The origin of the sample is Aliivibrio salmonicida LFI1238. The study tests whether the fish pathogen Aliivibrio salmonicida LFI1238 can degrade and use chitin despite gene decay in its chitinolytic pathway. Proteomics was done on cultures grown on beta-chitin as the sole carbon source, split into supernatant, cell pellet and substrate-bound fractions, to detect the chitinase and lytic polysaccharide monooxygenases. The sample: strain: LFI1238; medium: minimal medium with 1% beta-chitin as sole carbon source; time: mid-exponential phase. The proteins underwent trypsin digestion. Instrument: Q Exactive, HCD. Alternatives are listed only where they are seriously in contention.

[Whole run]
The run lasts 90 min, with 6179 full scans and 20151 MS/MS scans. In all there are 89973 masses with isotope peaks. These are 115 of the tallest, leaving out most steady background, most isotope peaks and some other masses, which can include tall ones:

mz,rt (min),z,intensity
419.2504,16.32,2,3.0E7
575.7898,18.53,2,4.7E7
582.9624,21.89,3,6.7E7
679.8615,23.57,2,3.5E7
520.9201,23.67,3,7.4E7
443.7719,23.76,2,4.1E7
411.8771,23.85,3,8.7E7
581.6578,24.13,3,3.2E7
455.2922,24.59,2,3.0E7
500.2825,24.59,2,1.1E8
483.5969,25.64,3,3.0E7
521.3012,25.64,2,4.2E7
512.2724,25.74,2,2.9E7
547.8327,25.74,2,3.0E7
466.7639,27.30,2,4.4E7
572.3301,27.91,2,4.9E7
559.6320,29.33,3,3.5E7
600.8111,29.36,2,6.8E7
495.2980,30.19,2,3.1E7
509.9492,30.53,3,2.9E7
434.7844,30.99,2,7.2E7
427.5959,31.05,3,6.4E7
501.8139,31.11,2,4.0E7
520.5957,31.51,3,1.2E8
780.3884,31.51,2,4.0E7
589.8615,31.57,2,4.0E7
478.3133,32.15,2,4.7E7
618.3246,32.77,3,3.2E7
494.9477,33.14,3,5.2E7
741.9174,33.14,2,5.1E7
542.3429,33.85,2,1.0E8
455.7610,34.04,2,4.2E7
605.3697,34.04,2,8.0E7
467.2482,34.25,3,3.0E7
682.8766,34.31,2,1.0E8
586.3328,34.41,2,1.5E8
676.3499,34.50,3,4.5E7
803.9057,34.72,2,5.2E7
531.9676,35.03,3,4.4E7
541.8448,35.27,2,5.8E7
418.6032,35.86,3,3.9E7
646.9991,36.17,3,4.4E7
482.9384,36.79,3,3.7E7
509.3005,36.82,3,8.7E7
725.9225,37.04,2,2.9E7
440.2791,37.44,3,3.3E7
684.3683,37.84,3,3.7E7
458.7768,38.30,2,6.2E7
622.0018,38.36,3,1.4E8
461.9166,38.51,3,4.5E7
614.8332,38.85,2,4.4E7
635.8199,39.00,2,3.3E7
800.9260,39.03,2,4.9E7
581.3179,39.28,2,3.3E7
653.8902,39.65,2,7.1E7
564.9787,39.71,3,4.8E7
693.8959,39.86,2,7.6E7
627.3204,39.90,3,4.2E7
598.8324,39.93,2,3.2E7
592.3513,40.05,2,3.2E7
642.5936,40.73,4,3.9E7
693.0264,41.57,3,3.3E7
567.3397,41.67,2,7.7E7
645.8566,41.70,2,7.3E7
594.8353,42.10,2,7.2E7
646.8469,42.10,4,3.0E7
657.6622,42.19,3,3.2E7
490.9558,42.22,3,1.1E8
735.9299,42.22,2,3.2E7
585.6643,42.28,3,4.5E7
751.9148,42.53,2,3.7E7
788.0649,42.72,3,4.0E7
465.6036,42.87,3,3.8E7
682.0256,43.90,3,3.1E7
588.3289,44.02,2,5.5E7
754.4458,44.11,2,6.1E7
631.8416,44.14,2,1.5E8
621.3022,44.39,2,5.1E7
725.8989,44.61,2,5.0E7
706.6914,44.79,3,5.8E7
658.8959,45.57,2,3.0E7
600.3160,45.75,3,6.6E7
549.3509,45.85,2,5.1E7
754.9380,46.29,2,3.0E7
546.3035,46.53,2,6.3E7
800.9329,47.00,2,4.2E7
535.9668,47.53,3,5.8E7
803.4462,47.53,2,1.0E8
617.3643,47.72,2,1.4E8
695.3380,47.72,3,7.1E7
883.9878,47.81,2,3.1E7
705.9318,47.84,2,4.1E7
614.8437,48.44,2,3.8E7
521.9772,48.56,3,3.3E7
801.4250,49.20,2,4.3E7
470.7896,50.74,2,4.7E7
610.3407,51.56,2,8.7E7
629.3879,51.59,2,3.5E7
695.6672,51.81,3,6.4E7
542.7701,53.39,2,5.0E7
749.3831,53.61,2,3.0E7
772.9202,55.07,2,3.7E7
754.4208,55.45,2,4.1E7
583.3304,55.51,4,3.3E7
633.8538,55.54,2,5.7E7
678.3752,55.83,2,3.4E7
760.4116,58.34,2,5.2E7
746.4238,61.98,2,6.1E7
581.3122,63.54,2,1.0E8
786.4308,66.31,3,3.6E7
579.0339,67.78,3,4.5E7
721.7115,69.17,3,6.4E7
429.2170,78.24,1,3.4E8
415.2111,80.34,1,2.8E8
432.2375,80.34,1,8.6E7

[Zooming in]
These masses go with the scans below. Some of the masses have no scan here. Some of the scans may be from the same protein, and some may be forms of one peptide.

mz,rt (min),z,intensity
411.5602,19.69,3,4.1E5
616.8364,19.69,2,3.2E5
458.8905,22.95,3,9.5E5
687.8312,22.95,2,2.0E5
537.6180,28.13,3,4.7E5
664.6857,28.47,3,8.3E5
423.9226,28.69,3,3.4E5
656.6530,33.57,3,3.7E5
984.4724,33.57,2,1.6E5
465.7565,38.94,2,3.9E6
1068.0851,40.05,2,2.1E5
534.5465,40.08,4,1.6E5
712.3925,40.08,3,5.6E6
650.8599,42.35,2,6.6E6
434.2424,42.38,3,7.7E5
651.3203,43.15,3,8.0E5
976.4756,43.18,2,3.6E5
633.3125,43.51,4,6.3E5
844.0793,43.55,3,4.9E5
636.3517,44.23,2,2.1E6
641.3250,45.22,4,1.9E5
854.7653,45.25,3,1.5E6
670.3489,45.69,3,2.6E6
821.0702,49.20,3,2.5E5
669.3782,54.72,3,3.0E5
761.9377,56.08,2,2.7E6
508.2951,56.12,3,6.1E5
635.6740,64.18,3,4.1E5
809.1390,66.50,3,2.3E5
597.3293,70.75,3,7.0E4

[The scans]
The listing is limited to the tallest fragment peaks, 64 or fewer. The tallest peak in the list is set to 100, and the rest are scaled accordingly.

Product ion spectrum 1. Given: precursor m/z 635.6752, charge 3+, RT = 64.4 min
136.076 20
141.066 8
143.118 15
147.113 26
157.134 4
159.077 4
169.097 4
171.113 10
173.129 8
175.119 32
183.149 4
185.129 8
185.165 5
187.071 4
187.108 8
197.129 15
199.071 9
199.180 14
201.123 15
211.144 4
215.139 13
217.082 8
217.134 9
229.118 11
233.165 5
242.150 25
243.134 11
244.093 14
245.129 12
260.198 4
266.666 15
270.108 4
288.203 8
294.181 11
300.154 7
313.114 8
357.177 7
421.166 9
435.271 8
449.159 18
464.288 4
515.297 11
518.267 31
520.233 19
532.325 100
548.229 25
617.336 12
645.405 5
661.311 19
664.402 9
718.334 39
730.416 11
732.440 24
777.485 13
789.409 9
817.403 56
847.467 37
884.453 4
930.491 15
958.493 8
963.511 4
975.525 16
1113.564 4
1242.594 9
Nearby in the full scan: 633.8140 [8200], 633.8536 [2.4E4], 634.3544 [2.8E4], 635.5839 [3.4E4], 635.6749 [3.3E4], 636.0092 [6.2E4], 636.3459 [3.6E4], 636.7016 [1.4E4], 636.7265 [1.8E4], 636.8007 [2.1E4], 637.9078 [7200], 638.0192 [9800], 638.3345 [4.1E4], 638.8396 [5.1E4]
Peak annotations: {"IG-28 internal": 143.118, "AP internal": 169.097, "IG internal": 171.113, "SL-28 internal": 173.129, "y1": 175.119, "LP-28 internal": 183.149, "SL internal": 201.123, "LP internal": 211.144, "PF-28 internal": 217.134, "LQ internal": 242.150, "QD internal": 244.093, "PF internal": 245.129, "y4^2": 266.666, "y2": 288.203, "LQD internal": 357.177, "a4": 421.166, "y3": 435.271, "b4": 449.159, "y4-17": 515.297, "a5": 520.233, "y4": 532.325, "b5": 548.229, "y5": 645.405, "b6": 661.311, "b7": 718.334, "y6": 732.440, "a8": 789.409, "b8": 817.403, "y7": 847.467, "b9": 930.491, "y8-17": 958.493, "y8": 975.525, "b12-18": 1242.594}
Interpretation: C(+39.99)APHVIGVLQDSLPFLR - 70%

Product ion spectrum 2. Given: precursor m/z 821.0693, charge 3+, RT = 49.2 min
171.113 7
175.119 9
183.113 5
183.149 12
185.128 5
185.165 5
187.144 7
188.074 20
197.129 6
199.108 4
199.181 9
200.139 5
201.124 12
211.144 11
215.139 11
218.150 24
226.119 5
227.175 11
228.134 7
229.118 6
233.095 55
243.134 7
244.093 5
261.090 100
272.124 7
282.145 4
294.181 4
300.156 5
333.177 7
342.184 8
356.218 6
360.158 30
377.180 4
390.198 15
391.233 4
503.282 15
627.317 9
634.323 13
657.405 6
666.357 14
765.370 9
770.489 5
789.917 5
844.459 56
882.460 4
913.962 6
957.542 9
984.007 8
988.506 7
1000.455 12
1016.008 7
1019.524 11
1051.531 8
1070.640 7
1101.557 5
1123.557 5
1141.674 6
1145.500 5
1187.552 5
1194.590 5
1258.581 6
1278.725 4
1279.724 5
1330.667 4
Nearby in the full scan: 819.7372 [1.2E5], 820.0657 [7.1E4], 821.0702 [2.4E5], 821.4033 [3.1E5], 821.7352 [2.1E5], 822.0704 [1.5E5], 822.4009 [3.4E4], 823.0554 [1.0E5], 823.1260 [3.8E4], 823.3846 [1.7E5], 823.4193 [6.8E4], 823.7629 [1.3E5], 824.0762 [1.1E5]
Peak annotations: {"VA internal": 171.113, "IP-28 internal": 183.149, "AI internal": 185.128, "II-28 internal": 199.181, "y2-18": 200.139, "y2-17": 201.124, "IP internal": 211.144, "y2": 218.150, "II internal": 227.175, "VAG internal": 228.134, "EV internal": 229.118, "a2": 233.095, "GAD internal": 244.093, "b2": 261.090, "EVA-18 internal": 282.145, "EVA internal": 300.156, "y3": 333.177, "PIM internal": 342.184, "b3": 360.158, "AGFT internal": 377.180, "y4": 390.198, "y5": 503.282, "PIMLGD internal": 627.317, "y6": 634.323, "y16^2": 789.917, "y8": 844.459, "y18^2": 913.962, "y9": 957.542, "y20-64^2": 984.007, "y20^2": 1016.008, "y21-64^2": 1019.524, "y21^2": 1051.531, "y11": 1141.674, "y12": 1278.725, "y12 isotope": 1279.724}
Interpretation: MEVAGFTM(+15.99)GGADHAIIPIMLGDAK - 99%

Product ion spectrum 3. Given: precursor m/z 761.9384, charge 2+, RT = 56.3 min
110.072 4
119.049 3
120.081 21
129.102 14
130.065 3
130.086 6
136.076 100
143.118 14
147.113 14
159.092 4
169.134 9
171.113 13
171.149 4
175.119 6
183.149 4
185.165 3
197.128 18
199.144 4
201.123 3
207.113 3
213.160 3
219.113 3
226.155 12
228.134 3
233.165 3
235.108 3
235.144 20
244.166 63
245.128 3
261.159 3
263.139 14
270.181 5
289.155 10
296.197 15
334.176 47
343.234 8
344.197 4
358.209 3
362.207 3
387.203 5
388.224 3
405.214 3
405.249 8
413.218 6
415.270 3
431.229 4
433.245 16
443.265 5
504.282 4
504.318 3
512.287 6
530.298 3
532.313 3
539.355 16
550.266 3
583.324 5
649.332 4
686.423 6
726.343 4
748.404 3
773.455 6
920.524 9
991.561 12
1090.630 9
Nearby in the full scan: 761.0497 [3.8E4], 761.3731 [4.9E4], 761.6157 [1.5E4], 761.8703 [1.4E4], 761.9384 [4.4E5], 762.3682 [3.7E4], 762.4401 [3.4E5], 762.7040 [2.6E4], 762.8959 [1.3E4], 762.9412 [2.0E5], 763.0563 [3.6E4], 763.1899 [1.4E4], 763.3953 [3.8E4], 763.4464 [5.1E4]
Peak annotations: {"imm(F)": 120.081, "y1-18": 129.102, "y1-17": 130.086, "imm(Y)": 136.076, "a2": 143.118, "y1": 147.113, "PV-28 internal": 169.134, "b2": 171.113, "VV-28 internal": 171.149, "PV internal": 197.128, "VV internal": 199.144, "FS-28 internal": 207.113, "AF internal": 219.113, "y2-18": 226.155, "FS internal": 235.108, "YV-28 internal": 235.144, "y2": 244.166, "FP internal": 245.128, "YV internal": 263.139, "VVA internal": 270.181, "PVV internal": 296.197, "b3": 334.176, "y3": 343.234, "FPV internal": 344.197, "YVV internal": 362.207, "VAFS internal": 405.214, "a4": 405.249, "SFPV internal": 431.229, "b4": 433.245, "FPVV internal": 443.265, "a5": 504.318, "b5": 532.313, "y5": 539.355, "y6": 686.423, "y7": 773.455, "y8": 920.524, "y9": 991.561, "y10": 1090.630}
Interpretation: GIYVVAFSFPVVPK - 99%

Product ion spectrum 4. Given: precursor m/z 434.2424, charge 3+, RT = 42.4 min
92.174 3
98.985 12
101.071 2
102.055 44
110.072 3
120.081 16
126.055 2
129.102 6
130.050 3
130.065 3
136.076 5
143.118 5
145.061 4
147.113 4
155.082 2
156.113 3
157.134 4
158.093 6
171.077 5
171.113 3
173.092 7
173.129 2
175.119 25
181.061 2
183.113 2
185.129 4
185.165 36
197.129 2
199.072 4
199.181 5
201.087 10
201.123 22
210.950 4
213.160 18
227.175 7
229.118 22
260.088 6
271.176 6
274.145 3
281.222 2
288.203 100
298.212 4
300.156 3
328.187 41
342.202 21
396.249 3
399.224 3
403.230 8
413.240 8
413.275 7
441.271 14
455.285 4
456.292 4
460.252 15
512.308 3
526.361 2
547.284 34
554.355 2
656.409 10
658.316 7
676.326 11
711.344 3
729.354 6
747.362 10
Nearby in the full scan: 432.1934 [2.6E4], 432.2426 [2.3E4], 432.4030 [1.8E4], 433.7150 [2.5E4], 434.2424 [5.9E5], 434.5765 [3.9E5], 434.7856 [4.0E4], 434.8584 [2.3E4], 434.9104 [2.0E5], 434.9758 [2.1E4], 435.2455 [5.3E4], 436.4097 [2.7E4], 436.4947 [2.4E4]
Peak annotations: {"imm(E)": 102.055, "SG internal": 145.061, "LA-28 internal": 157.134, "y1-17": 158.093, "AE-28 internal": 173.092, "y1": 175.119, "LA internal": 185.129, "a2": 185.165, "LL-28 internal": 199.181, "AE internal": 201.087, "LD-28 internal": 201.123, "b2": 213.160, "LL internal": 227.175, "LD internal": 229.118, "SGD internal": 260.088, "y2-17": 271.176, "y5^2": 274.145, "y2": 288.203, "LLA internal": 298.212, "b3": 328.187, "LDL internal": 342.202, "y3": 403.230, "DLLA internal": 413.240, "a4": 413.275, "b4": 441.271, "LDLL internal": 455.285, "y4": 460.252, "a5": 526.361, "y5": 547.284, "b5": 554.355, "y6-18": 658.316, "y6": 676.326, "y7-18": 729.354, "y7": 747.362}
Interpretation: VLDLLAESGDLR - 99%

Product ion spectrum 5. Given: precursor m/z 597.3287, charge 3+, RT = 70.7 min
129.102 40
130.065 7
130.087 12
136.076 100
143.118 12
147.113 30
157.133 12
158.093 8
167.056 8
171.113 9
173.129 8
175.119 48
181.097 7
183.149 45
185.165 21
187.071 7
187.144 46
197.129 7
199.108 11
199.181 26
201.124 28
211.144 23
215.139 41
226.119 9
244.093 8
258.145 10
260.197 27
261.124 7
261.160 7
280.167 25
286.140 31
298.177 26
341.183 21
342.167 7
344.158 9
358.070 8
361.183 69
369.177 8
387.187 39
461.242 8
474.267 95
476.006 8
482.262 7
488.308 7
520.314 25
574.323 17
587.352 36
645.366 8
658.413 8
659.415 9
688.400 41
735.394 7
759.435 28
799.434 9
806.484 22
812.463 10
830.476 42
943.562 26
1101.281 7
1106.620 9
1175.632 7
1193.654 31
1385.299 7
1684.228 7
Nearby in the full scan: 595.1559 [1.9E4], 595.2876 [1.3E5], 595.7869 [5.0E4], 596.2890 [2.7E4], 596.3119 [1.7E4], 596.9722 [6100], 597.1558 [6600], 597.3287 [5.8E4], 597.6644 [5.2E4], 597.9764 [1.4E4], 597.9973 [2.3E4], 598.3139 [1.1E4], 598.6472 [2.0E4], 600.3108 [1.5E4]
Peak annotations: {"imm(Y)": 136.076, "IG-28 internal": 143.118, "y1-17": 158.093, "IG internal": 171.113, "LS-28 internal": 173.129, "y1": 175.119, "y3^2": 181.097, "PL-28 internal": 183.149, "GE internal": 187.071, "LT-28 internal": 187.144, "LT-18 internal": 197.129, "TP internal": 199.108, "LS internal": 201.124, "PL internal": 211.144, "LT internal": 215.139, "a3": 258.145, "PLS-18 internal": 280.167, "b3": 286.140, "PLS internal": 298.177, "y3-17": 344.158, "y3": 361.183, "b4-18": 369.177, "b4": 387.187, "PLSY internal": 461.242, "y4": 474.267, "PLSYL internal": 574.323, "y5": 587.352, "y6": 688.400, "y7": 759.435, "y8-18": 812.463, "y8": 830.476, "y9": 943.562, "y10": 1106.620, "y11": 1193.654}
Interpretation: GDLTPLSYLAATLIGER - 99%

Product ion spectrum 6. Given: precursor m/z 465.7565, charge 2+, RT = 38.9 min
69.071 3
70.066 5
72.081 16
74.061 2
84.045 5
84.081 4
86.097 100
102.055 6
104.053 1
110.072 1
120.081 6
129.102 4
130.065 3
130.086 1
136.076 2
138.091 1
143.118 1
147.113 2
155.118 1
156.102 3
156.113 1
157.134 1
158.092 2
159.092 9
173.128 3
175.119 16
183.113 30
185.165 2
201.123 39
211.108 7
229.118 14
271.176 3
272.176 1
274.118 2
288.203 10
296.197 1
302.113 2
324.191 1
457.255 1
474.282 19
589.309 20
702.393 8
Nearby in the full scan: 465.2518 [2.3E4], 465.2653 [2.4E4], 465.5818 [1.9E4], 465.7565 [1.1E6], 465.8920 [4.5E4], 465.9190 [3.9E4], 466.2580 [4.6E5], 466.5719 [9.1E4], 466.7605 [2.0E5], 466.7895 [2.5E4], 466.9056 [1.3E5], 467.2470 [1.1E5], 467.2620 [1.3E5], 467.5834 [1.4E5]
Peak annotations: {"imm(V)": 72.081, "imm(E-18)": 84.045, "imm(L/I)": 86.097, "a1": 102.055, "y1-17": 158.092, "imm(W)": 159.092, "y1": 175.119, "a2": 201.123, "b2-18": 211.108, "b2": 229.118, "y2-17": 271.176, "DW-28 internal": 274.118, "y2": 288.203, "DW internal": 302.113, "b3-18": 324.191, "y3-17": 457.255, "y3": 474.282, "y4": 589.309, "y5": 702.393}
Interpretation: EVIDWLR - 99%

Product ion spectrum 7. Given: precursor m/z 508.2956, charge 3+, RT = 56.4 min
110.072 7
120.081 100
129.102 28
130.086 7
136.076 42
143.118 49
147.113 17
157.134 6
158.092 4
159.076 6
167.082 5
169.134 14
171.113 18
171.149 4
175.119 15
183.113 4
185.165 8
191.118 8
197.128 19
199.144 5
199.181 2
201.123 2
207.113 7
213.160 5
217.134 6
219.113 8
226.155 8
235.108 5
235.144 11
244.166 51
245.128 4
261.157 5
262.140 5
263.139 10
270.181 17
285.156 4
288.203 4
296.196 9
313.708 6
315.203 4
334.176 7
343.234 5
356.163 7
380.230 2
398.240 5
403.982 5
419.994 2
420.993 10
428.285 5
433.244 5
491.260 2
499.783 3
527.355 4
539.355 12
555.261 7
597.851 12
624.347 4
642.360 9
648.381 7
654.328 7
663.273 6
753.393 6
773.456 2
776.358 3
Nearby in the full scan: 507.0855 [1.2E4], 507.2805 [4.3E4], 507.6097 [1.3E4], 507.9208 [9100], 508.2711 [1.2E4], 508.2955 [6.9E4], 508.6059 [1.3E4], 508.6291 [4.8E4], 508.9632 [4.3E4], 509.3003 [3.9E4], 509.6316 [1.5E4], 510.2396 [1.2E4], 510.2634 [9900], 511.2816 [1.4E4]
Same neutral mass as scan 3, in a different charge state and at about the same time. The peaks in common include that scan's b2, b3, b4, y1, y2, y3, y5 and y7.
Peak annotations: {"imm(F)": 120.081, "y1-18": 129.102, "y1-17": 130.086, "imm(Y)": 136.076, "a2": 143.118, "y1": 147.113, "PV-28 internal": 169.134, "b2": 171.113, "VV-28 internal": 171.149, "AF-28 internal": 191.118, "PV internal": 197.128, "VV internal": 199.144, "FS-28 internal": 207.113, "FP-28 internal": 217.134, "AF internal": 219.113, "y2-18": 226.155, "FS internal": 235.108, "YV-28 internal": 235.144, "y2": 244.166, "FP internal": 245.128, "YV internal": 263.139, "y5^2": 270.181, "PVV internal": 296.196, "b3": 334.176, "y3": 343.234, "b4": 433.244, "y5": 539.355, "y7": 773.456}
Interpretation: GIYVVAFSFPVVPK - 99%

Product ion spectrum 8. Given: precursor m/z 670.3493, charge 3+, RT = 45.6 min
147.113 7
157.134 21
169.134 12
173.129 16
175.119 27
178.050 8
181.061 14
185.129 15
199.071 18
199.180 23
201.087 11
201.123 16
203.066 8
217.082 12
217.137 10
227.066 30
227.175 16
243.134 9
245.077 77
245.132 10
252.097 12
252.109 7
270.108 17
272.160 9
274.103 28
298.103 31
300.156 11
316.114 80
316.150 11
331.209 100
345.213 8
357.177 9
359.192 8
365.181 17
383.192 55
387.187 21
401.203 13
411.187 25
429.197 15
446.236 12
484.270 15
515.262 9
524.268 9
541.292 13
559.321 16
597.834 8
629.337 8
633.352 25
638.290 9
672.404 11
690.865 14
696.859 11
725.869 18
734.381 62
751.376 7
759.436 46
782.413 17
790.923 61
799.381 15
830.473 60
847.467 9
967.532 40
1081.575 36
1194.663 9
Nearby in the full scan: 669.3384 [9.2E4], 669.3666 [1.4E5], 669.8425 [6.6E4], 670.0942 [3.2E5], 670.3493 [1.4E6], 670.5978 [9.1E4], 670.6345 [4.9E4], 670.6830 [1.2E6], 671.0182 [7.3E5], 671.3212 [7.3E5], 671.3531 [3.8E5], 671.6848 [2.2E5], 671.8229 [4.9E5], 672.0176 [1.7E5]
Peak annotations: {"AI-28 internal": 157.134, "IS-28 internal": 173.129, "y1": 175.119, "AI internal": 185.129, "II-28 internal": 199.180, "IS internal": 201.123, "SD internal": 203.066, "a2": 217.082, "b2-18": 227.066, "II internal": 227.175, "b2": 245.077, "NH internal": 252.109, "ASI internal": 272.160, "SDA internal": 274.103, "b3-18": 298.103, "DAI internal": 300.156, "b3": 316.114, "ISD internal": 316.150, "y3": 331.209, "ISDA internal": 387.187, "a4": 401.203, "b4-18": 411.187, "b4": 429.197, "y4": 446.236, "y9^2": 484.270, "b5-18": 524.268, "y10^2": 541.292, "y5": 559.321, "y11^2": 597.834, "y12^2": 633.352, "y6": 672.404, "y13^2": 690.865, "b14^2": 725.869, "y14^2": 734.381, "y7": 759.436, "y15^2": 790.923, "y8": 830.473, "y16^2": 847.467, "y9": 967.532, "y10": 1081.575, "y11": 1194.663}
Interpretation: EDAIISDALNHASIIDGVR - 99%

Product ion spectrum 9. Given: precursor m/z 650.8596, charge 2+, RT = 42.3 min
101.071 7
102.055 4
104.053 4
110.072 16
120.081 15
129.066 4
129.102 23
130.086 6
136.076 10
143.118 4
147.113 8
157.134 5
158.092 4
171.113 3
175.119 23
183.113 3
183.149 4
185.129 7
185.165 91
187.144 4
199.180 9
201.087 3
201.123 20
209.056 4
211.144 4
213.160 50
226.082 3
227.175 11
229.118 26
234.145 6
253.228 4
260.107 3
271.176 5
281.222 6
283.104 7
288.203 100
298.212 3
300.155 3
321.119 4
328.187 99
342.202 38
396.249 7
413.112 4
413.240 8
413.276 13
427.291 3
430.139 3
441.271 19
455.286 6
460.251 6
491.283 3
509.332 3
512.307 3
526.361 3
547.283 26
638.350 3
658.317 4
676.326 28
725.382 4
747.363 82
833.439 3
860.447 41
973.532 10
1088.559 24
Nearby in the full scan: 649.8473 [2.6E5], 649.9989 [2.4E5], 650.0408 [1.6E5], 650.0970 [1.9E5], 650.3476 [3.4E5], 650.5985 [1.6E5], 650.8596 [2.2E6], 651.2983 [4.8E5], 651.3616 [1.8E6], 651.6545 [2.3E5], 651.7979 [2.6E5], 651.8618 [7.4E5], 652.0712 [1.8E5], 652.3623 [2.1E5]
The same neutral mass as scan 4, at another charge and at about the same time. Shared peaks include scan 4's b3, b4, y1, y2, y4, y5, y6 and y7.
Peak annotations: {"imm(E)": 102.055, "LA-28 internal": 157.134, "y1-17": 158.092, "y1": 175.119, "LA internal": 185.129, "a2": 185.165, "LL-28 internal": 199.180, "AE internal": 201.087, "LD-28 internal": 201.123, "b2": 213.160, "LL internal": 227.175, "LD internal": 229.118, "y2-17": 271.176, "y2": 288.203, "LLA internal": 298.212, "b3": 328.187, "LDL internal": 342.202, "DLLA internal": 413.240, "a4": 413.276, "b4": 441.271, "LDLL internal": 455.286, "y4": 460.251, "y5": 547.283, "y6-18": 658.317, "y6": 676.326, "y7": 747.363, "y8": 860.447, "y9": 973.532, "y10": 1088.559}
Interpretation: VLDLLAESGDLR - 99%

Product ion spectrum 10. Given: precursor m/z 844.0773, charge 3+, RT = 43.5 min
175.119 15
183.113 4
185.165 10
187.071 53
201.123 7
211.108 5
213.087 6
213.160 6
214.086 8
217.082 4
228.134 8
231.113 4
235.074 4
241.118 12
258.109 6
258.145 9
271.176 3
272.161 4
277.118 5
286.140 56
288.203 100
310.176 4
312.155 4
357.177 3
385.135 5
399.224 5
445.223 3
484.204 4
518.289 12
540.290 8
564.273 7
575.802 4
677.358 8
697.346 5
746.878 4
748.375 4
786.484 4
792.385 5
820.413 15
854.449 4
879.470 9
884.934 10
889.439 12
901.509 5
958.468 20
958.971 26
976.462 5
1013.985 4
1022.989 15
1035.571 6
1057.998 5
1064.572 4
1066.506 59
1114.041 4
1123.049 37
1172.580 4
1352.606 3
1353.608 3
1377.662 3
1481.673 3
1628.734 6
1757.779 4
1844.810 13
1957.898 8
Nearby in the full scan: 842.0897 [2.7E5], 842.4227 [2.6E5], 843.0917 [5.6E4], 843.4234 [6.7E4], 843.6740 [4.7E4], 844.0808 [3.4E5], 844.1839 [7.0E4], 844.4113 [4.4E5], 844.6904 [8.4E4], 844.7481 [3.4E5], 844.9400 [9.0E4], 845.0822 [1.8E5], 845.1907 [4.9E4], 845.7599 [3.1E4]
Peak annotations: {"y1": 175.119, "LS-18 internal": 183.113, "VL-28 internal": 185.165, "b2": 187.071, "LS internal": 201.123, "VL internal": 213.160, "SE internal": 217.082, "a3": 258.145, "y2-17": 271.176, "EF internal": 277.118, "b3": 286.140, "y2": 288.203, "b4": 399.224, "y8^2": 518.289, "y4": 540.290, "y9^2": 575.802, "y11^2": 697.346, "y12^2": 746.878, "y13^2": 820.413, "y7": 879.470, "y14^2": 884.934, "y15^2": 958.468, "y15^2 isotope": 958.971, "y16-18^2": 1013.985, "y16^2": 1022.989, "y8": 1035.571, "y17-17^2": 1057.998, "y17^2": 1066.506, "y18-18^2": 1114.041, "y18^2": 1123.049, "y19^2": 1172.580}
Interpretation: DAVLSEFEFVNEDRPLEHDLR - 99%

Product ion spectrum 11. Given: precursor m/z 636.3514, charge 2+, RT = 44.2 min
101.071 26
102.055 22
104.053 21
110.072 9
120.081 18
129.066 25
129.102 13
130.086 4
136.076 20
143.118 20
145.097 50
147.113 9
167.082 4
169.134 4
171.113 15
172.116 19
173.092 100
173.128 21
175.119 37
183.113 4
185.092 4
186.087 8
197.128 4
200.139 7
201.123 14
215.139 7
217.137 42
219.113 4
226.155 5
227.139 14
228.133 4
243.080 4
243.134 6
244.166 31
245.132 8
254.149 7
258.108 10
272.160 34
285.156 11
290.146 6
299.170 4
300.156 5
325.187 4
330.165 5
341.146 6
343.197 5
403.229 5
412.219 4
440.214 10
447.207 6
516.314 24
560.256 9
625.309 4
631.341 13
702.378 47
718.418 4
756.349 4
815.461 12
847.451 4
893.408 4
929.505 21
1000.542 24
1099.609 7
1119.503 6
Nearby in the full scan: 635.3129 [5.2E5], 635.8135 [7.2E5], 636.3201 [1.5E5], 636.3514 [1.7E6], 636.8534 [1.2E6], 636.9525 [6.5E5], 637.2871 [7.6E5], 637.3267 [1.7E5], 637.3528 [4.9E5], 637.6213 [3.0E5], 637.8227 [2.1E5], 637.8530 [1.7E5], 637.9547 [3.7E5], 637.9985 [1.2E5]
Peak annotations: {"AV-28 internal": 143.118, "a2": 145.097, "AV internal": 171.113, "b2": 173.092, "y1": 175.119, "AN internal": 186.087, "NI-28 internal": 200.139, "NI internal": 228.133, "a3": 244.166, "b3-18": 254.149, "b3": 272.160, "VAN internal": 285.156, "y2": 290.146, "ANI internal": 299.170, "IAD internal": 300.156, "b4-18": 325.187, "b4": 343.197, "y3": 403.229, "b5-17": 440.214, "y4": 516.314, "y5": 631.341, "y6": 702.378, "y7": 815.461, "y8": 929.505, "y9": 1000.542, "y10": 1099.609}
Interpretation: TAVANIADLLDR - 99%

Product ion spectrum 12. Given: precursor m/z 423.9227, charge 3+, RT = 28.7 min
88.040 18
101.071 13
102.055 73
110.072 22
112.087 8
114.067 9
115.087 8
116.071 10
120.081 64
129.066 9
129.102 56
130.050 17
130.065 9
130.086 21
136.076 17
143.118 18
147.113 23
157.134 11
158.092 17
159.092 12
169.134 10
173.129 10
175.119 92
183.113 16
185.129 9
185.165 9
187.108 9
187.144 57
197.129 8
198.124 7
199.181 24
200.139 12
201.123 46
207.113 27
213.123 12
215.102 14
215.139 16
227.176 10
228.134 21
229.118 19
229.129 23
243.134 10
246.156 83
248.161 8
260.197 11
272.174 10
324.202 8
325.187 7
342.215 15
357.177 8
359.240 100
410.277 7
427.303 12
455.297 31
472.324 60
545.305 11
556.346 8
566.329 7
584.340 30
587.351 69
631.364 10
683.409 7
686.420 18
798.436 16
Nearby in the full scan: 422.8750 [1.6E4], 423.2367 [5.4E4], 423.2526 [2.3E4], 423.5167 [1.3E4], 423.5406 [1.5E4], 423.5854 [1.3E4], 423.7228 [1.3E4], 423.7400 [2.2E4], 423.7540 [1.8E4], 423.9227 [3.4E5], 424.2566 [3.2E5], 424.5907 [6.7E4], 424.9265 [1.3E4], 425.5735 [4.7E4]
Peak annotations: {"imm(D)": 88.040, "imm(E)": 102.055, "imm(R-17)": 112.087, "IA-28 internal": 157.134, "y1-17": 158.092, "y1": 175.119, "IA internal": 185.129, "VD-28 internal": 187.108, "LI-28 internal": 199.181, "NL-28 internal": 200.139, "EV-28 internal": 201.123, "VD internal": 215.102, "LE-28 internal": 215.139, "LI internal": 227.176, "NL internal": 228.134, "EV internal": 229.118, "y2-17": 229.129, "LE internal": 243.134, "y2": 246.156, "b3-18": 324.202, "b3-17": 325.187, "b3": 342.215, "NLE internal": 357.177, "y3": 359.240, "a4": 427.303, "b4": 455.297, "y4": 472.324, "a5": 556.346, "b5-18": 566.329, "b5": 584.340, "y5": 587.351, "b6": 683.409, "y6": 686.420, "b7": 798.436}
Interpretation: KVNLEVDLIAR - 99%

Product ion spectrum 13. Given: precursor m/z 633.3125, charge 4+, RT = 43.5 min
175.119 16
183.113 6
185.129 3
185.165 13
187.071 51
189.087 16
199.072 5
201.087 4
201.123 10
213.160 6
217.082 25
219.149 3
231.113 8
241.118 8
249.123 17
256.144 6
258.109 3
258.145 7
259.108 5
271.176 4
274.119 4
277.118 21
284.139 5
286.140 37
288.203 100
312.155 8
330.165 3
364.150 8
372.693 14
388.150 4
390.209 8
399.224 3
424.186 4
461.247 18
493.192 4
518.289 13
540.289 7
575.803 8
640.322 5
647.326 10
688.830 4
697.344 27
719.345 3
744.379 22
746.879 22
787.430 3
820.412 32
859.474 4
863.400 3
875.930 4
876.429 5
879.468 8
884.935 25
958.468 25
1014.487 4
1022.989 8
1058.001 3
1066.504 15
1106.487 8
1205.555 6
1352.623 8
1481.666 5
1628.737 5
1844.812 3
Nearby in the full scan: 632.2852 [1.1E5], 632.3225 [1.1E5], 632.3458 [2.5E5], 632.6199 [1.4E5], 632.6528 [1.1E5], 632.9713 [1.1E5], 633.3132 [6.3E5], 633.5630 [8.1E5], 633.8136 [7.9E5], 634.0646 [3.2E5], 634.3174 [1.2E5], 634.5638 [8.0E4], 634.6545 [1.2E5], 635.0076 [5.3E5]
Same neutral mass as scan 10, in a different charge state and at about the same time. Shared peaks include scan 10's y9^2, y11^2, y12^2, y13^2, y14^2, y15^2, y16^2 and y17^2.
Peak annotations: {"y1": 175.119, "LS-18 internal": 183.113, "VL-28 internal": 185.165, "b2": 187.071, "SE-28 internal": 189.087, "SE-18 internal": 199.072, "LS internal": 201.123, "VL internal": 213.160, "SE internal": 217.082, "EF-28 internal": 249.123, "a3": 258.145, "EF-18 internal": 259.108, "y2-17": 271.176, "EF internal": 277.118, "b3": 286.140, "y2": 288.203, "LSE-18 internal": 312.155, "LSE internal": 330.165, "SEF internal": 364.150, "b4": 399.224, "FEF internal": 424.186, "SEFE internal": 493.192, "y8^2": 518.289, "y4": 540.289, "y9^2": 575.803, "y10^2": 640.322, "y11-17^2": 688.830, "y11^2": 697.344, "y12^2": 746.879, "y13^2": 820.412, "y14-18^2": 875.930, "y14-18^2 isotope": 876.429, "y7": 879.468, "y14^2": 884.935, "y15^2": 958.468, "y16^2": 1022.989, "y17-17^2": 1058.001, "y17^2": 1066.504}
Interpretation: DAVLSEFEFVNEDRPLEHDLR - 99%
Looks chimeric with: AEGINYEAASFPWAASGR, 3+, precursor 632.97. Ions: b2 201.087, b3 258.109, y4 390.209, y5 461.247, y6 647.326, y7 744.379

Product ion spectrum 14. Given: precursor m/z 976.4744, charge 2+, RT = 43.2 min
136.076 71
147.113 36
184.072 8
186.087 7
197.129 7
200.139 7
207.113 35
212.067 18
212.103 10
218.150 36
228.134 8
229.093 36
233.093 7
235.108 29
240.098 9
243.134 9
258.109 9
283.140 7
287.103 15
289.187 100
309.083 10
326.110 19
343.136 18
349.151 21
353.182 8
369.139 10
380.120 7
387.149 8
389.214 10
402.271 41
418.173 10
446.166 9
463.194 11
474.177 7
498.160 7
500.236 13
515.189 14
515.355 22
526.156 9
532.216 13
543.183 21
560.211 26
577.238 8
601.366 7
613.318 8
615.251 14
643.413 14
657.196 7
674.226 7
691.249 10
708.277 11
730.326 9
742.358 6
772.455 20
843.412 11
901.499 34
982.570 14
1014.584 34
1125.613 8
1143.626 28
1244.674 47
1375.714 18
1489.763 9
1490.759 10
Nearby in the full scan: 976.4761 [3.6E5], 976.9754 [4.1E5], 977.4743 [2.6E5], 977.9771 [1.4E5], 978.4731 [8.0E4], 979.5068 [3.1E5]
Peak annotations: {"imm(Y)": 136.076, "y1": 147.113, "AN internal": 186.087, "y2-18": 200.139, "a2": 207.113, "y2": 218.150, "NN internal": 229.093, "b2": 235.108, "EQ-18 internal": 240.098, "EL internal": 243.134, "EQ internal": 258.109, "y3": 289.187, "NNN internal": 343.136, "b3": 349.151, "EEQ-18 internal": 369.139, "EEQ internal": 387.149, "y4": 402.271, "b4-17": 446.166, "b4": 463.194, "NNNM internal": 474.177, "LEEQ internal": 500.236, "y5": 515.355, "b5-17": 560.211, "b5": 577.238, "y6": 643.413, "b6-17": 691.249, "b6": 708.277, "y7": 772.455, "y8": 901.499, "y9": 1014.584, "y10-18": 1125.613, "y10": 1143.626, "y11": 1244.674, "y12": 1375.714, "y13": 1489.763, "y13 isotope": 1490.759}
Interpretation: YANNNMTELEEQLIAAK - 99%

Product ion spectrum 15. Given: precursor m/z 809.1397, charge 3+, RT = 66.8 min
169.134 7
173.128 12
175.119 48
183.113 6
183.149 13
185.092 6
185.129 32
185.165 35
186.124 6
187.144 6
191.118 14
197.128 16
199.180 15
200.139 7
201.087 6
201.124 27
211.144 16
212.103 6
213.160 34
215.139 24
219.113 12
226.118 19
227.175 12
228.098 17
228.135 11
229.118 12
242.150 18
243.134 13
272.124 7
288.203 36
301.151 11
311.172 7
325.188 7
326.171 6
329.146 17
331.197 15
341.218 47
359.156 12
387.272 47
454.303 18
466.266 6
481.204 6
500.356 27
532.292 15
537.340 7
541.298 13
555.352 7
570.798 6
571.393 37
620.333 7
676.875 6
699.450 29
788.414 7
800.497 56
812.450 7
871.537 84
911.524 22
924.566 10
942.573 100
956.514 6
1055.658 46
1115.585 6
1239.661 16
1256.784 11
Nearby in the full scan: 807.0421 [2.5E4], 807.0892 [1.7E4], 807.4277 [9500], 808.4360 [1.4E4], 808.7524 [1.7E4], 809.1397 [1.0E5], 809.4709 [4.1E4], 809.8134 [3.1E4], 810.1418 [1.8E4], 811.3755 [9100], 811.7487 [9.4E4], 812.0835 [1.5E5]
Peak annotations: {"VT-28 internal": 173.128, "y1": 175.119, "VT-18 internal": 183.113, "LA internal": 185.129, "a2": 185.165, "LT-28 internal": 187.144, "LT-18 internal": 197.128, "LL-28 internal": 199.180, "QV-28 internal": 200.139, "VT internal": 201.124, "b2": 213.160, "LT internal": 215.139, "LL internal": 227.175, "QV internal": 228.135, "LQ internal": 242.150, "y2": 288.203, "ATQ internal": 301.151, "b3": 341.218, "TEQ internal": 359.156, "y3": 387.272, "b4": 454.303, "y4": 500.356, "b5-18": 537.340, "b5": 555.352, "y5": 571.393, "y6": 699.450, "y7": 800.497, "b7": 812.450, "y8": 871.537, "b8": 911.524, "y9-18": 924.566, "y9": 942.573, "y10": 1055.658, "b12-18": 1239.661}
Interpretation: VLQLTEQVTSASLLAATQALVLR - 99%

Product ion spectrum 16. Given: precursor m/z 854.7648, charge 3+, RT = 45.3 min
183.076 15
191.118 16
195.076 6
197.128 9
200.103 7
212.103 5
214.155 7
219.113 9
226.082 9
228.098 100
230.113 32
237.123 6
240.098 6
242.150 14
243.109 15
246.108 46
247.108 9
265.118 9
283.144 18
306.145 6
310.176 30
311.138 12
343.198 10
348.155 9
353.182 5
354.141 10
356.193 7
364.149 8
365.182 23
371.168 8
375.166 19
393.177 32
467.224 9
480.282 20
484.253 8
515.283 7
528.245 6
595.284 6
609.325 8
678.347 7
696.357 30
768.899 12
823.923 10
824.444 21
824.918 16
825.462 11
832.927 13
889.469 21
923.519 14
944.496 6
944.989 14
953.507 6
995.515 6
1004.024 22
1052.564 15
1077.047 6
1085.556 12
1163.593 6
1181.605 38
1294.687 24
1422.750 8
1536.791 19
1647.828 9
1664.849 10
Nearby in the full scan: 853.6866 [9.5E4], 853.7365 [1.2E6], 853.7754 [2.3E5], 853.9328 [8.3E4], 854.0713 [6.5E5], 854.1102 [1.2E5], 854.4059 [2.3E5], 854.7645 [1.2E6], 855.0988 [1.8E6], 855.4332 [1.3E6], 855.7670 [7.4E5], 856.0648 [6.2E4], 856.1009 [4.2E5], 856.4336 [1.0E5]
Peak annotations: {"AF-28 internal": 191.118, "TQ-18 internal": 212.103, "QI-28 internal": 214.155, "AF internal": 219.113, "b3-18": 228.098, "TQ internal": 230.113, "YT-28 internal": 237.123, "QI internal": 242.150, "QN internal": 243.109, "b3": 246.108, "YT-18 internal": 247.108, "YT internal": 265.118, "FY-28 internal": 283.144, "SAF internal": 306.145, "y2": 310.176, "FY internal": 311.138, "TQI internal": 343.198, "IQN internal": 356.193, "a4": 365.182, "QNQ internal": 371.168, "b4-18": 375.166, "b4": 393.177, "y4": 480.282, "QIQN internal": 484.253, "y5": 609.325, "y6-18": 678.347, "y6": 696.357, "y13^2": 768.899, "y14-18^2": 823.923, "y7": 824.444, "y14^2": 832.927, "y15^2": 889.469, "y8": 923.519, "y16-18^2": 944.496, "y16-17^2": 944.989, "y16^2": 953.507, "y17-17^2": 995.515, "y17^2": 1004.024, "y9": 1052.564, "y18-17^2": 1077.047, "y18^2": 1085.556, "y10-18": 1163.593, "y10": 1181.605, "y11": 1294.687, "y12": 1422.750, "y13": 1536.791, "y14-17": 1647.828, "y14": 1664.849}
Interpretation: SSAFYTQIQNQIEEVKSEGLYK - 99%

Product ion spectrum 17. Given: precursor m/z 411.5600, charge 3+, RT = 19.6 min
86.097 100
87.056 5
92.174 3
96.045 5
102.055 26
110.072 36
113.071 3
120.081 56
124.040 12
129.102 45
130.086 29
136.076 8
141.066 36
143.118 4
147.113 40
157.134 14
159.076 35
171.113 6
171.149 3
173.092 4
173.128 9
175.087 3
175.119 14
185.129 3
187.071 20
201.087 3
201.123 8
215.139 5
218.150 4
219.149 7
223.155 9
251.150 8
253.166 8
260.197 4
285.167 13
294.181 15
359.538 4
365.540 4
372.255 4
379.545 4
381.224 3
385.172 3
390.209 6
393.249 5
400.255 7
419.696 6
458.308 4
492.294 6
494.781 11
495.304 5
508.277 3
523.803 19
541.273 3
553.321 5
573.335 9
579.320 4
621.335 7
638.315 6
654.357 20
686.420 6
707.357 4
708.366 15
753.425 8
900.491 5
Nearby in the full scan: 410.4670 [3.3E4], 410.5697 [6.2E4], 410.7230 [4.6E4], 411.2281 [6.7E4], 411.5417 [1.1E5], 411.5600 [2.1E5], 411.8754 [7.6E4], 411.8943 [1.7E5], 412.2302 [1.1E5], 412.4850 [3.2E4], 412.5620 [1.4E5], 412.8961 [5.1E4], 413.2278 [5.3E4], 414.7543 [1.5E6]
Peak annotations: {"imm(L/I)": 86.097, "imm(E)": 102.055, "imm(F)": 120.081, "y1-18": 129.102, "y1-17": 130.086, "y1": 147.113, "a2": 159.076, "TA internal": 173.092, "b2": 187.071, "y2": 294.181, "PTAD internal": 385.172, "y3": 393.249, "y4": 508.277, "y9^2": 523.803, "y5": 579.320, "b6": 654.357, "b7-17": 708.366}
Interpretation: GEIRPTADVFK - 99%

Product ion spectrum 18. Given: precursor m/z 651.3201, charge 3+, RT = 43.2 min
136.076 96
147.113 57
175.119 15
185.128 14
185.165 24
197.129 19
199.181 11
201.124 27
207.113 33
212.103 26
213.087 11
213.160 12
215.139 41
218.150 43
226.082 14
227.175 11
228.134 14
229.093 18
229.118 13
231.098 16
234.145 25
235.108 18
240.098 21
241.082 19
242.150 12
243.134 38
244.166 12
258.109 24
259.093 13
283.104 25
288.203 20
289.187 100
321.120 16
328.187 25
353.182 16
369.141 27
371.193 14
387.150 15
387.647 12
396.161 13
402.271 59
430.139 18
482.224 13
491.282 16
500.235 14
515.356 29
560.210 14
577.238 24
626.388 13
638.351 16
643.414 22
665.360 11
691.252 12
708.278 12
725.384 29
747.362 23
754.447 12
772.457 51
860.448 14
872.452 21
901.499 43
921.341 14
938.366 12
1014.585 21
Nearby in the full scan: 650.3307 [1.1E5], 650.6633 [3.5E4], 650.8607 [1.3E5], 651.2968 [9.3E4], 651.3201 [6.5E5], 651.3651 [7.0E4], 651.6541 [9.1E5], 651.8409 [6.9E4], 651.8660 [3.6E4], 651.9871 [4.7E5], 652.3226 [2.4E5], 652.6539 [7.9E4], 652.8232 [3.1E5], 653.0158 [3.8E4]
Same neutral mass as scan 14, in a different charge state and at about the same time. The peaks in common include that scan's y2, y3, y4, y5, y6, y7, y8 and y9.
Peak annotations: {"imm(Y)": 136.076, "y1": 147.113, "IA internal": 185.128, "LI-28 internal": 199.181, "y2-17": 201.124, "a2": 207.113, "TE-18 internal": 213.087, "EL-28 internal": 215.139, "y2": 218.150, "LI internal": 227.175, "NN internal": 229.093, "TE internal": 231.098, "b2": 235.108, "EQ-18 internal": 240.098, "EE-18 internal": 241.082, "QL internal": 242.150, "EL internal": 243.134, "EQ internal": 258.109, "EE internal": 259.093, "y3": 289.187, "EQL-18 internal": 353.182, "EEQ-18 internal": 369.141, "EQL internal": 371.193, "EEQ internal": 387.150, "y4": 402.271, "LEEQ internal": 500.235, "y5": 515.356, "b5-17": 560.210, "b5": 577.238, "y6-17": 626.388, "y6": 643.414, "b6-17": 691.252, "b6": 708.278, "y7-18": 754.447, "y7": 772.457, "y8": 901.499, "b8-17": 921.341, "b8": 938.366, "y9": 1014.585}
Interpretation: YANNNMTELEEQLIAAK - 99%

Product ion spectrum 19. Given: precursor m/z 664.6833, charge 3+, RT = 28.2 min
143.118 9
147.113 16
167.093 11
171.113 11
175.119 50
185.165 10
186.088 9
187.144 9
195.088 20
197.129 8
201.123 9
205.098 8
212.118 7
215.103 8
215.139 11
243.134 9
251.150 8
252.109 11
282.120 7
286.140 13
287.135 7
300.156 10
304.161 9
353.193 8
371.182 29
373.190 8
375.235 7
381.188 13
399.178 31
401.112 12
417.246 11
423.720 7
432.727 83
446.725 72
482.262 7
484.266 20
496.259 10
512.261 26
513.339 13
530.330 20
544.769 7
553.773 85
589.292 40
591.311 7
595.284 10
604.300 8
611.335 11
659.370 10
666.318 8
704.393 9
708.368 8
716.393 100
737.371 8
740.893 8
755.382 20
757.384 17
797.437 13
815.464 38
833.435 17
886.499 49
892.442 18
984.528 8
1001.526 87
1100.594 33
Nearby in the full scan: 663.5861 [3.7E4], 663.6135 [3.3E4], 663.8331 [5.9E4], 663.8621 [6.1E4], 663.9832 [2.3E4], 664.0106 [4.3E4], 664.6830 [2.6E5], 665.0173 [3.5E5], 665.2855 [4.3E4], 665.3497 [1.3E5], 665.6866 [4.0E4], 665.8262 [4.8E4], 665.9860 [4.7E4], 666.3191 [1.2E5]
Peak annotations: {"AV-28 internal": 143.118, "GH-28 internal": 167.093, "AV internal": 171.113, "y1": 175.119, "GH internal": 195.088, "b2": 205.098, "VD internal": 215.103, "EI-28 internal": 215.139, "EI internal": 243.134, "HI internal": 251.150, "GGH internal": 252.109, "SGH internal": 282.120, "VDA internal": 286.140, "y2-17": 287.135, "GEI internal": 300.156, "y2": 304.161, "a4": 371.182, "VSGH internal": 381.188, "b4": 399.178, "y3": 417.246, "b9^2": 446.725, "a5": 484.266, "b10^2": 496.259, "b5": 512.261, "y4": 530.330, "b11-18^2": 544.769, "b11^2": 553.773, "b12^2": 589.292, "b6": 611.335, "y5": 659.370, "y6": 716.393, "b8-18": 737.371, "y14^2": 740.893, "b8": 755.382, "y15^2": 797.437, "y7": 815.464, "y8": 886.499, "b9": 892.442, "y9": 1001.526, "y10": 1100.594}
Interpretation: FGGHIVSGHVDAVGEIIER - 99%

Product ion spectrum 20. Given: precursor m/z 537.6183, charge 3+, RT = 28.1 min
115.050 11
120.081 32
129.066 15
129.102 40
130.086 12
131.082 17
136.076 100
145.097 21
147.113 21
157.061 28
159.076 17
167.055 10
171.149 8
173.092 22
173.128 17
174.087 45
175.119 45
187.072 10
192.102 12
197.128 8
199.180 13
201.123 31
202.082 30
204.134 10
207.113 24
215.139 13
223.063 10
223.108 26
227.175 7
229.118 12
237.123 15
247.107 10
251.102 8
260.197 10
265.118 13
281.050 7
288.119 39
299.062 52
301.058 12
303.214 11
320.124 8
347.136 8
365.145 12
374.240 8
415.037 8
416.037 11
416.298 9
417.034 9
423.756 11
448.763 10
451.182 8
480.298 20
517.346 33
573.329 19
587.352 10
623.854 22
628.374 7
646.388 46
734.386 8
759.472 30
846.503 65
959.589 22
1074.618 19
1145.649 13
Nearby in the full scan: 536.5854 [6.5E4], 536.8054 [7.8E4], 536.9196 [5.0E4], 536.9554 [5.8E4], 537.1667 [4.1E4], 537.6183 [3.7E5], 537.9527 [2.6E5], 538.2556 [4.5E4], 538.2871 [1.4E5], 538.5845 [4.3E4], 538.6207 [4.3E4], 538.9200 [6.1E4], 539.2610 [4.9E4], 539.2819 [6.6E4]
Peak annotations: {"imm(Y)": 136.076, "TA-28 internal": 145.097, "AD-28 internal": 159.076, "TA internal": 173.092, "LS-28 internal": 173.128, "a2": 174.087, "y1": 175.119, "AD internal": 187.072, "TL-18 internal": 197.128, "LS internal": 201.123, "b2": 202.082, "TL internal": 215.139, "SY-28 internal": 223.108, "DL internal": 229.118, "YT-28 internal": 237.123, "YT-18 internal": 247.107, "SY internal": 251.102, "YT internal": 265.118, "TAD internal": 288.119, "y2": 303.214, "b3-18": 347.136, "b3": 365.145, "y3": 416.298, "y7^2": 423.756, "YTAD internal": 451.182, "y8^2": 480.298, "y4": 517.346, "y10^2": 573.329, "y11^2": 623.854, "y5-18": 628.374, "y5": 646.388, "y6": 759.472, "y7": 846.503, "y8": 959.589, "y9": 1074.618, "y10": 1145.649}
Interpretation: NSYTADLSLETLKR - 99%

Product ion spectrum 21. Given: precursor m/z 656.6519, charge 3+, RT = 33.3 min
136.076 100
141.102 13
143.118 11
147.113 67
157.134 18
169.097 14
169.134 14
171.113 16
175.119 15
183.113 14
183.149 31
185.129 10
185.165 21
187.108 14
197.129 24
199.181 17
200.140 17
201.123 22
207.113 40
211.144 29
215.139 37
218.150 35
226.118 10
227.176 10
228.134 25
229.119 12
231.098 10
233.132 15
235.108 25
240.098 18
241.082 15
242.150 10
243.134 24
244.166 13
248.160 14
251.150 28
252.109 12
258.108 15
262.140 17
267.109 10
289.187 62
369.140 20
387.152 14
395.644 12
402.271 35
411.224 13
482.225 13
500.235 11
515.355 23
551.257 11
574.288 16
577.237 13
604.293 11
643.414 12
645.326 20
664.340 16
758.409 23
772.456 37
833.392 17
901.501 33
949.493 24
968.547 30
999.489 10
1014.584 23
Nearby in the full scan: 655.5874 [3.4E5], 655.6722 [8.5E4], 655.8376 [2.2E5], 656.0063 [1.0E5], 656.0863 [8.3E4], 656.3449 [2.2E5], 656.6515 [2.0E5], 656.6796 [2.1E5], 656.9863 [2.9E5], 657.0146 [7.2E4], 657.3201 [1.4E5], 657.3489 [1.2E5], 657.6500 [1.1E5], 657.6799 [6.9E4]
Relative to scan 18, the neutral mass is about 16.00 Da heavier. Recurring here: that scan's y2, y3, y4, y5, y6, y7, y8 and y9.
Peak annotations: {"imm(Y)": 136.076, "y1": 147.113, "y2-18": 200.140, "y2-17": 201.123, "a2": 207.113, "y2": 218.150, "b2": 235.108, "y3": 289.187, "EEQ-18 internal": 369.140, "EEQ internal": 387.152, "y4": 402.271, "LEEQ internal": 500.235, "y5": 515.355, "b5": 577.237, "y6": 643.414, "y7": 772.456, "y8": 901.501, "y9": 1014.584}
Interpretation: YANNNM(+15.99)TELEEQLIAAK - 99%
Looks chimeric with: LGVYHEQTAPLIAYYTK, 3+, precursor 656.35. Ions: b2 171.113, y2 248.160, y3 411.224, y4 574.288, y5 645.326, y6 758.409, y8 968.547, b9 999.489

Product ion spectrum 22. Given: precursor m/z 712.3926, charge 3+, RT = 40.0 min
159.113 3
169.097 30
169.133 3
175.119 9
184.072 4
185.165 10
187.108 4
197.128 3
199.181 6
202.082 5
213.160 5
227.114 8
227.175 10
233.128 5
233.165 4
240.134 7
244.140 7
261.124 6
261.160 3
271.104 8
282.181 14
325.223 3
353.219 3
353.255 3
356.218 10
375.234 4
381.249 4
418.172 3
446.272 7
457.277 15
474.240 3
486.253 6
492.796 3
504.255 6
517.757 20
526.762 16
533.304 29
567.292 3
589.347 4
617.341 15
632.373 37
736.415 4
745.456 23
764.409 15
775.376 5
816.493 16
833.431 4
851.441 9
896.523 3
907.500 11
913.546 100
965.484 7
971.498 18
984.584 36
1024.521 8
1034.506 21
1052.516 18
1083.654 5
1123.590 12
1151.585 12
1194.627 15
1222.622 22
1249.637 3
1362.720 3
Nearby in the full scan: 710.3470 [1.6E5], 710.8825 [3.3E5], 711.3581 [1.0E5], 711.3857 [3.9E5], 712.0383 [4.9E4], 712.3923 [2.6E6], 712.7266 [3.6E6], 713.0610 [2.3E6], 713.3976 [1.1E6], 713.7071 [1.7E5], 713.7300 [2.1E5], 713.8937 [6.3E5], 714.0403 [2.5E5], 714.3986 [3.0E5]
Peak annotations: {"SV-28 internal": 159.113, "AP internal": 169.097, "y1": 175.119, "SN-18 internal": 184.072, "IV-28 internal": 185.165, "SV internal": 187.108, "SN internal": 202.082, "IV internal": 213.160, "b2-17": 227.114, "PY-28 internal": 233.128, "LF-28 internal": 233.165, "APA internal": 240.134, "b2": 244.140, "PY internal": 261.124, "LF internal": 261.160, "PAI internal": 282.181, "APAI internal": 353.219, "y3": 375.234, "PAIV internal": 381.249, "y4": 446.272, "y9^2": 457.277, "b8-18^2": 474.240, "y10^2": 492.796, "b4": 504.255, "b9-18^2": 517.757, "b9^2": 526.762, "y5": 533.304, "b10-18^2": 567.292, "a5": 589.347, "b5": 617.341, "y6": 632.373, "a6": 736.415, "y7": 745.456, "b6": 764.409, "y8": 816.493, "b7-18": 833.431, "b7": 851.441, "y9-17": 896.523, "y9": 913.546, "b8": 965.484, "y10": 984.584, "a9": 1024.521, "b9-18": 1034.506, "b9": 1052.516, "y11": 1083.654, "a10": 1123.590, "b10": 1151.585, "a11": 1194.627, "b11": 1222.622}
Interpretation: SRPYLFSNSVAPAIVSASIR - 99%

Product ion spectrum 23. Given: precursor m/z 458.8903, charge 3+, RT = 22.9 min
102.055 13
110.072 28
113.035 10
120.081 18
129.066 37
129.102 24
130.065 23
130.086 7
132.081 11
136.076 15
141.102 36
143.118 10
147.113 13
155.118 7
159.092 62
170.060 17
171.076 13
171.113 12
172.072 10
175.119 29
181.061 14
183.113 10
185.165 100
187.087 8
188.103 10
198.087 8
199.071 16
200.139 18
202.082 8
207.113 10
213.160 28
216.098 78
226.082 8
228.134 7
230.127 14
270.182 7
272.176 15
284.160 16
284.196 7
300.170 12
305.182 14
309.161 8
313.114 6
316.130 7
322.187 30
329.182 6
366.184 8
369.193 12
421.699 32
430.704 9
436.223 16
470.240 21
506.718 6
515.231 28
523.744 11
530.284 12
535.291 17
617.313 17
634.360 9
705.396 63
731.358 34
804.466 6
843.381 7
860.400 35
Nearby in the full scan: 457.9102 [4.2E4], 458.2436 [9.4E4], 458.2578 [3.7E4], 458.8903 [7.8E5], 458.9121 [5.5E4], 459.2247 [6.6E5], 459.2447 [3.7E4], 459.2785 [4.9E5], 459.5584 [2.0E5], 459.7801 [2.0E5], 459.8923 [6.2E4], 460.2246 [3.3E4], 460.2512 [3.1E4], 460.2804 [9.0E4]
Peak annotations: {"imm(E)": 102.055, "imm(H)": 110.072, "imm(F)": 120.081, "imm(W)": 159.092, "y1": 175.119, "a2": 188.103, "b2-18": 198.087, "b2-17": 199.071, "NL-28 internal": 200.139, "NS internal": 202.082, "b2": 216.098, "NL internal": 228.134, "y3^2": 230.127, "LW-28 internal": 272.176, "LW internal": 300.170, "y5^2": 309.161, "WE internal": 316.130, "y2": 322.187, "b3": 329.182, "y6^2": 366.184, "y7-18^2": 421.699, "y7^2": 430.704, "y8-17^2": 515.231, "y8^2": 523.744, "y4": 530.284, "y5": 617.313, "y6": 731.358, "y7-17": 843.381, "y7": 860.400}
Interpretation: TNLWENSAHFR - 99%
Looks chimeric with: LVAVVMGTK, 2+, precursor 459.28. Ions: y1 147.113, b2 213.160, b3 284.196, y3 305.182, y4 436.223, y5 535.291, y6 634.360, y7 705.396, y8 804.466

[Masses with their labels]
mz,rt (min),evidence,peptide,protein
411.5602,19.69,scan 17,GEIRPTADVFK,tyrosine ammonia-lyase (B6EI44)
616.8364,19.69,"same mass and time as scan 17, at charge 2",GEIRPTADVFK,tyrosine ammonia-lyase (B6EI44)
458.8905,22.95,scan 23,TNLWENSAHFR,kbl
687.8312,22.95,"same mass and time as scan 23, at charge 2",TNLWENSAHFR,kbl
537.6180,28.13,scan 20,NSYTADLSLETLKR,ribC
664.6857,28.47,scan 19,FGGHIVSGHVDAVGEIIER,ribC
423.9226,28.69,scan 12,KVNLEVDLIAR,ribC
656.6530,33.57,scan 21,YANNNM(+15.99)TELEEQLIAAK,kbl
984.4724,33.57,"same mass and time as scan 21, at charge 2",YANNNM(+15.99)TELEEQLIAAK,kbl
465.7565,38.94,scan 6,EVIDWLR,kbl
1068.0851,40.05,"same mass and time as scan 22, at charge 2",SRPYLFSNSVAPAIVSASIR,kbl
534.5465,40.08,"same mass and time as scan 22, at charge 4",SRPYLFSNSVAPAIVSASIR,kbl
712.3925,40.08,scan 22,SRPYLFSNSVAPAIVSASIR,kbl
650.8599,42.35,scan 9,VLDLLAESGDLR,kbl
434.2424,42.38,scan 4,VLDLLAESGDLR,kbl
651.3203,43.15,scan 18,YANNNMTELEEQLIAAK,kbl
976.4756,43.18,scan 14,YANNNMTELEEQLIAAK,kbl
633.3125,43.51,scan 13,DAVLSEFEFVNEDRPLEHDLR,tyrosine ammonia-lyase (B6EI44)
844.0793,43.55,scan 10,DAVLSEFEFVNEDRPLEHDLR,tyrosine ammonia-lyase (B6EI44)
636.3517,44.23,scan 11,TAVANIADLLDR,tyrosine ammonia-lyase (B6EI44)
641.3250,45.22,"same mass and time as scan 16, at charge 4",SSAFYTQIQNQIEEVKSEGLYK,kbl
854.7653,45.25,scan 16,SSAFYTQIQNQIEEVKSEGLYK,kbl
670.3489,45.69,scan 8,EDAIISDALNHASIIDGVR,kbl
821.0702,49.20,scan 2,MEVAGFTM(+15.99)GGADHAIIPIMLGDAK,kbl
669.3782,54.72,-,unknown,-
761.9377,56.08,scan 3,GIYVVAFSFPVVPK,kbl
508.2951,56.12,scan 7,GIYVVAFSFPVVPK,kbl
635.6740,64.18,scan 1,C(+39.99)APHVIGVLQDSLPFLR (uncertain),"tyrosine ammonia-lyase (B6EI44), if the peptide is right"
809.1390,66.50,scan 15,VLQLTEQVTSASLLAATQALVLR,tyrosine ammonia-lyase (B6EI44)
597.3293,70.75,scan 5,GDLTPLSYLAATLIGER,tyrosine ammonia-lyase (B6EI44)

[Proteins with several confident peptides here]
- Scans 2, 3, 4, 6, 7, 8, 9, 14, 16, 18, 21, 22 and 23: 9 peptides of 2-amino-3-ketobutyrate coenzyme A ligase (kbl, B6ESA3). These scans cover residues 2-23, 126-144, 153-169, 259-265, 268-310, 313-336 and 349-362 of its 398 residues.
- Scans 5, 10, 11, 13, 15 and 17: 5 peptides of tyrosine ammonia-lyase (VSAL_I2097, B6EI44). These scans cover residues 148-164, 170-180, 343-354, 435-457 and 477-497 of its 511 residues. Scan 1 may belong here too.
- Scans 12, 19 and 20: 3 peptides of Riboflavin synthase (ribC, B6EI97). These scans cover residues 57-70, 94-112 and 178-188 of its 218 residues.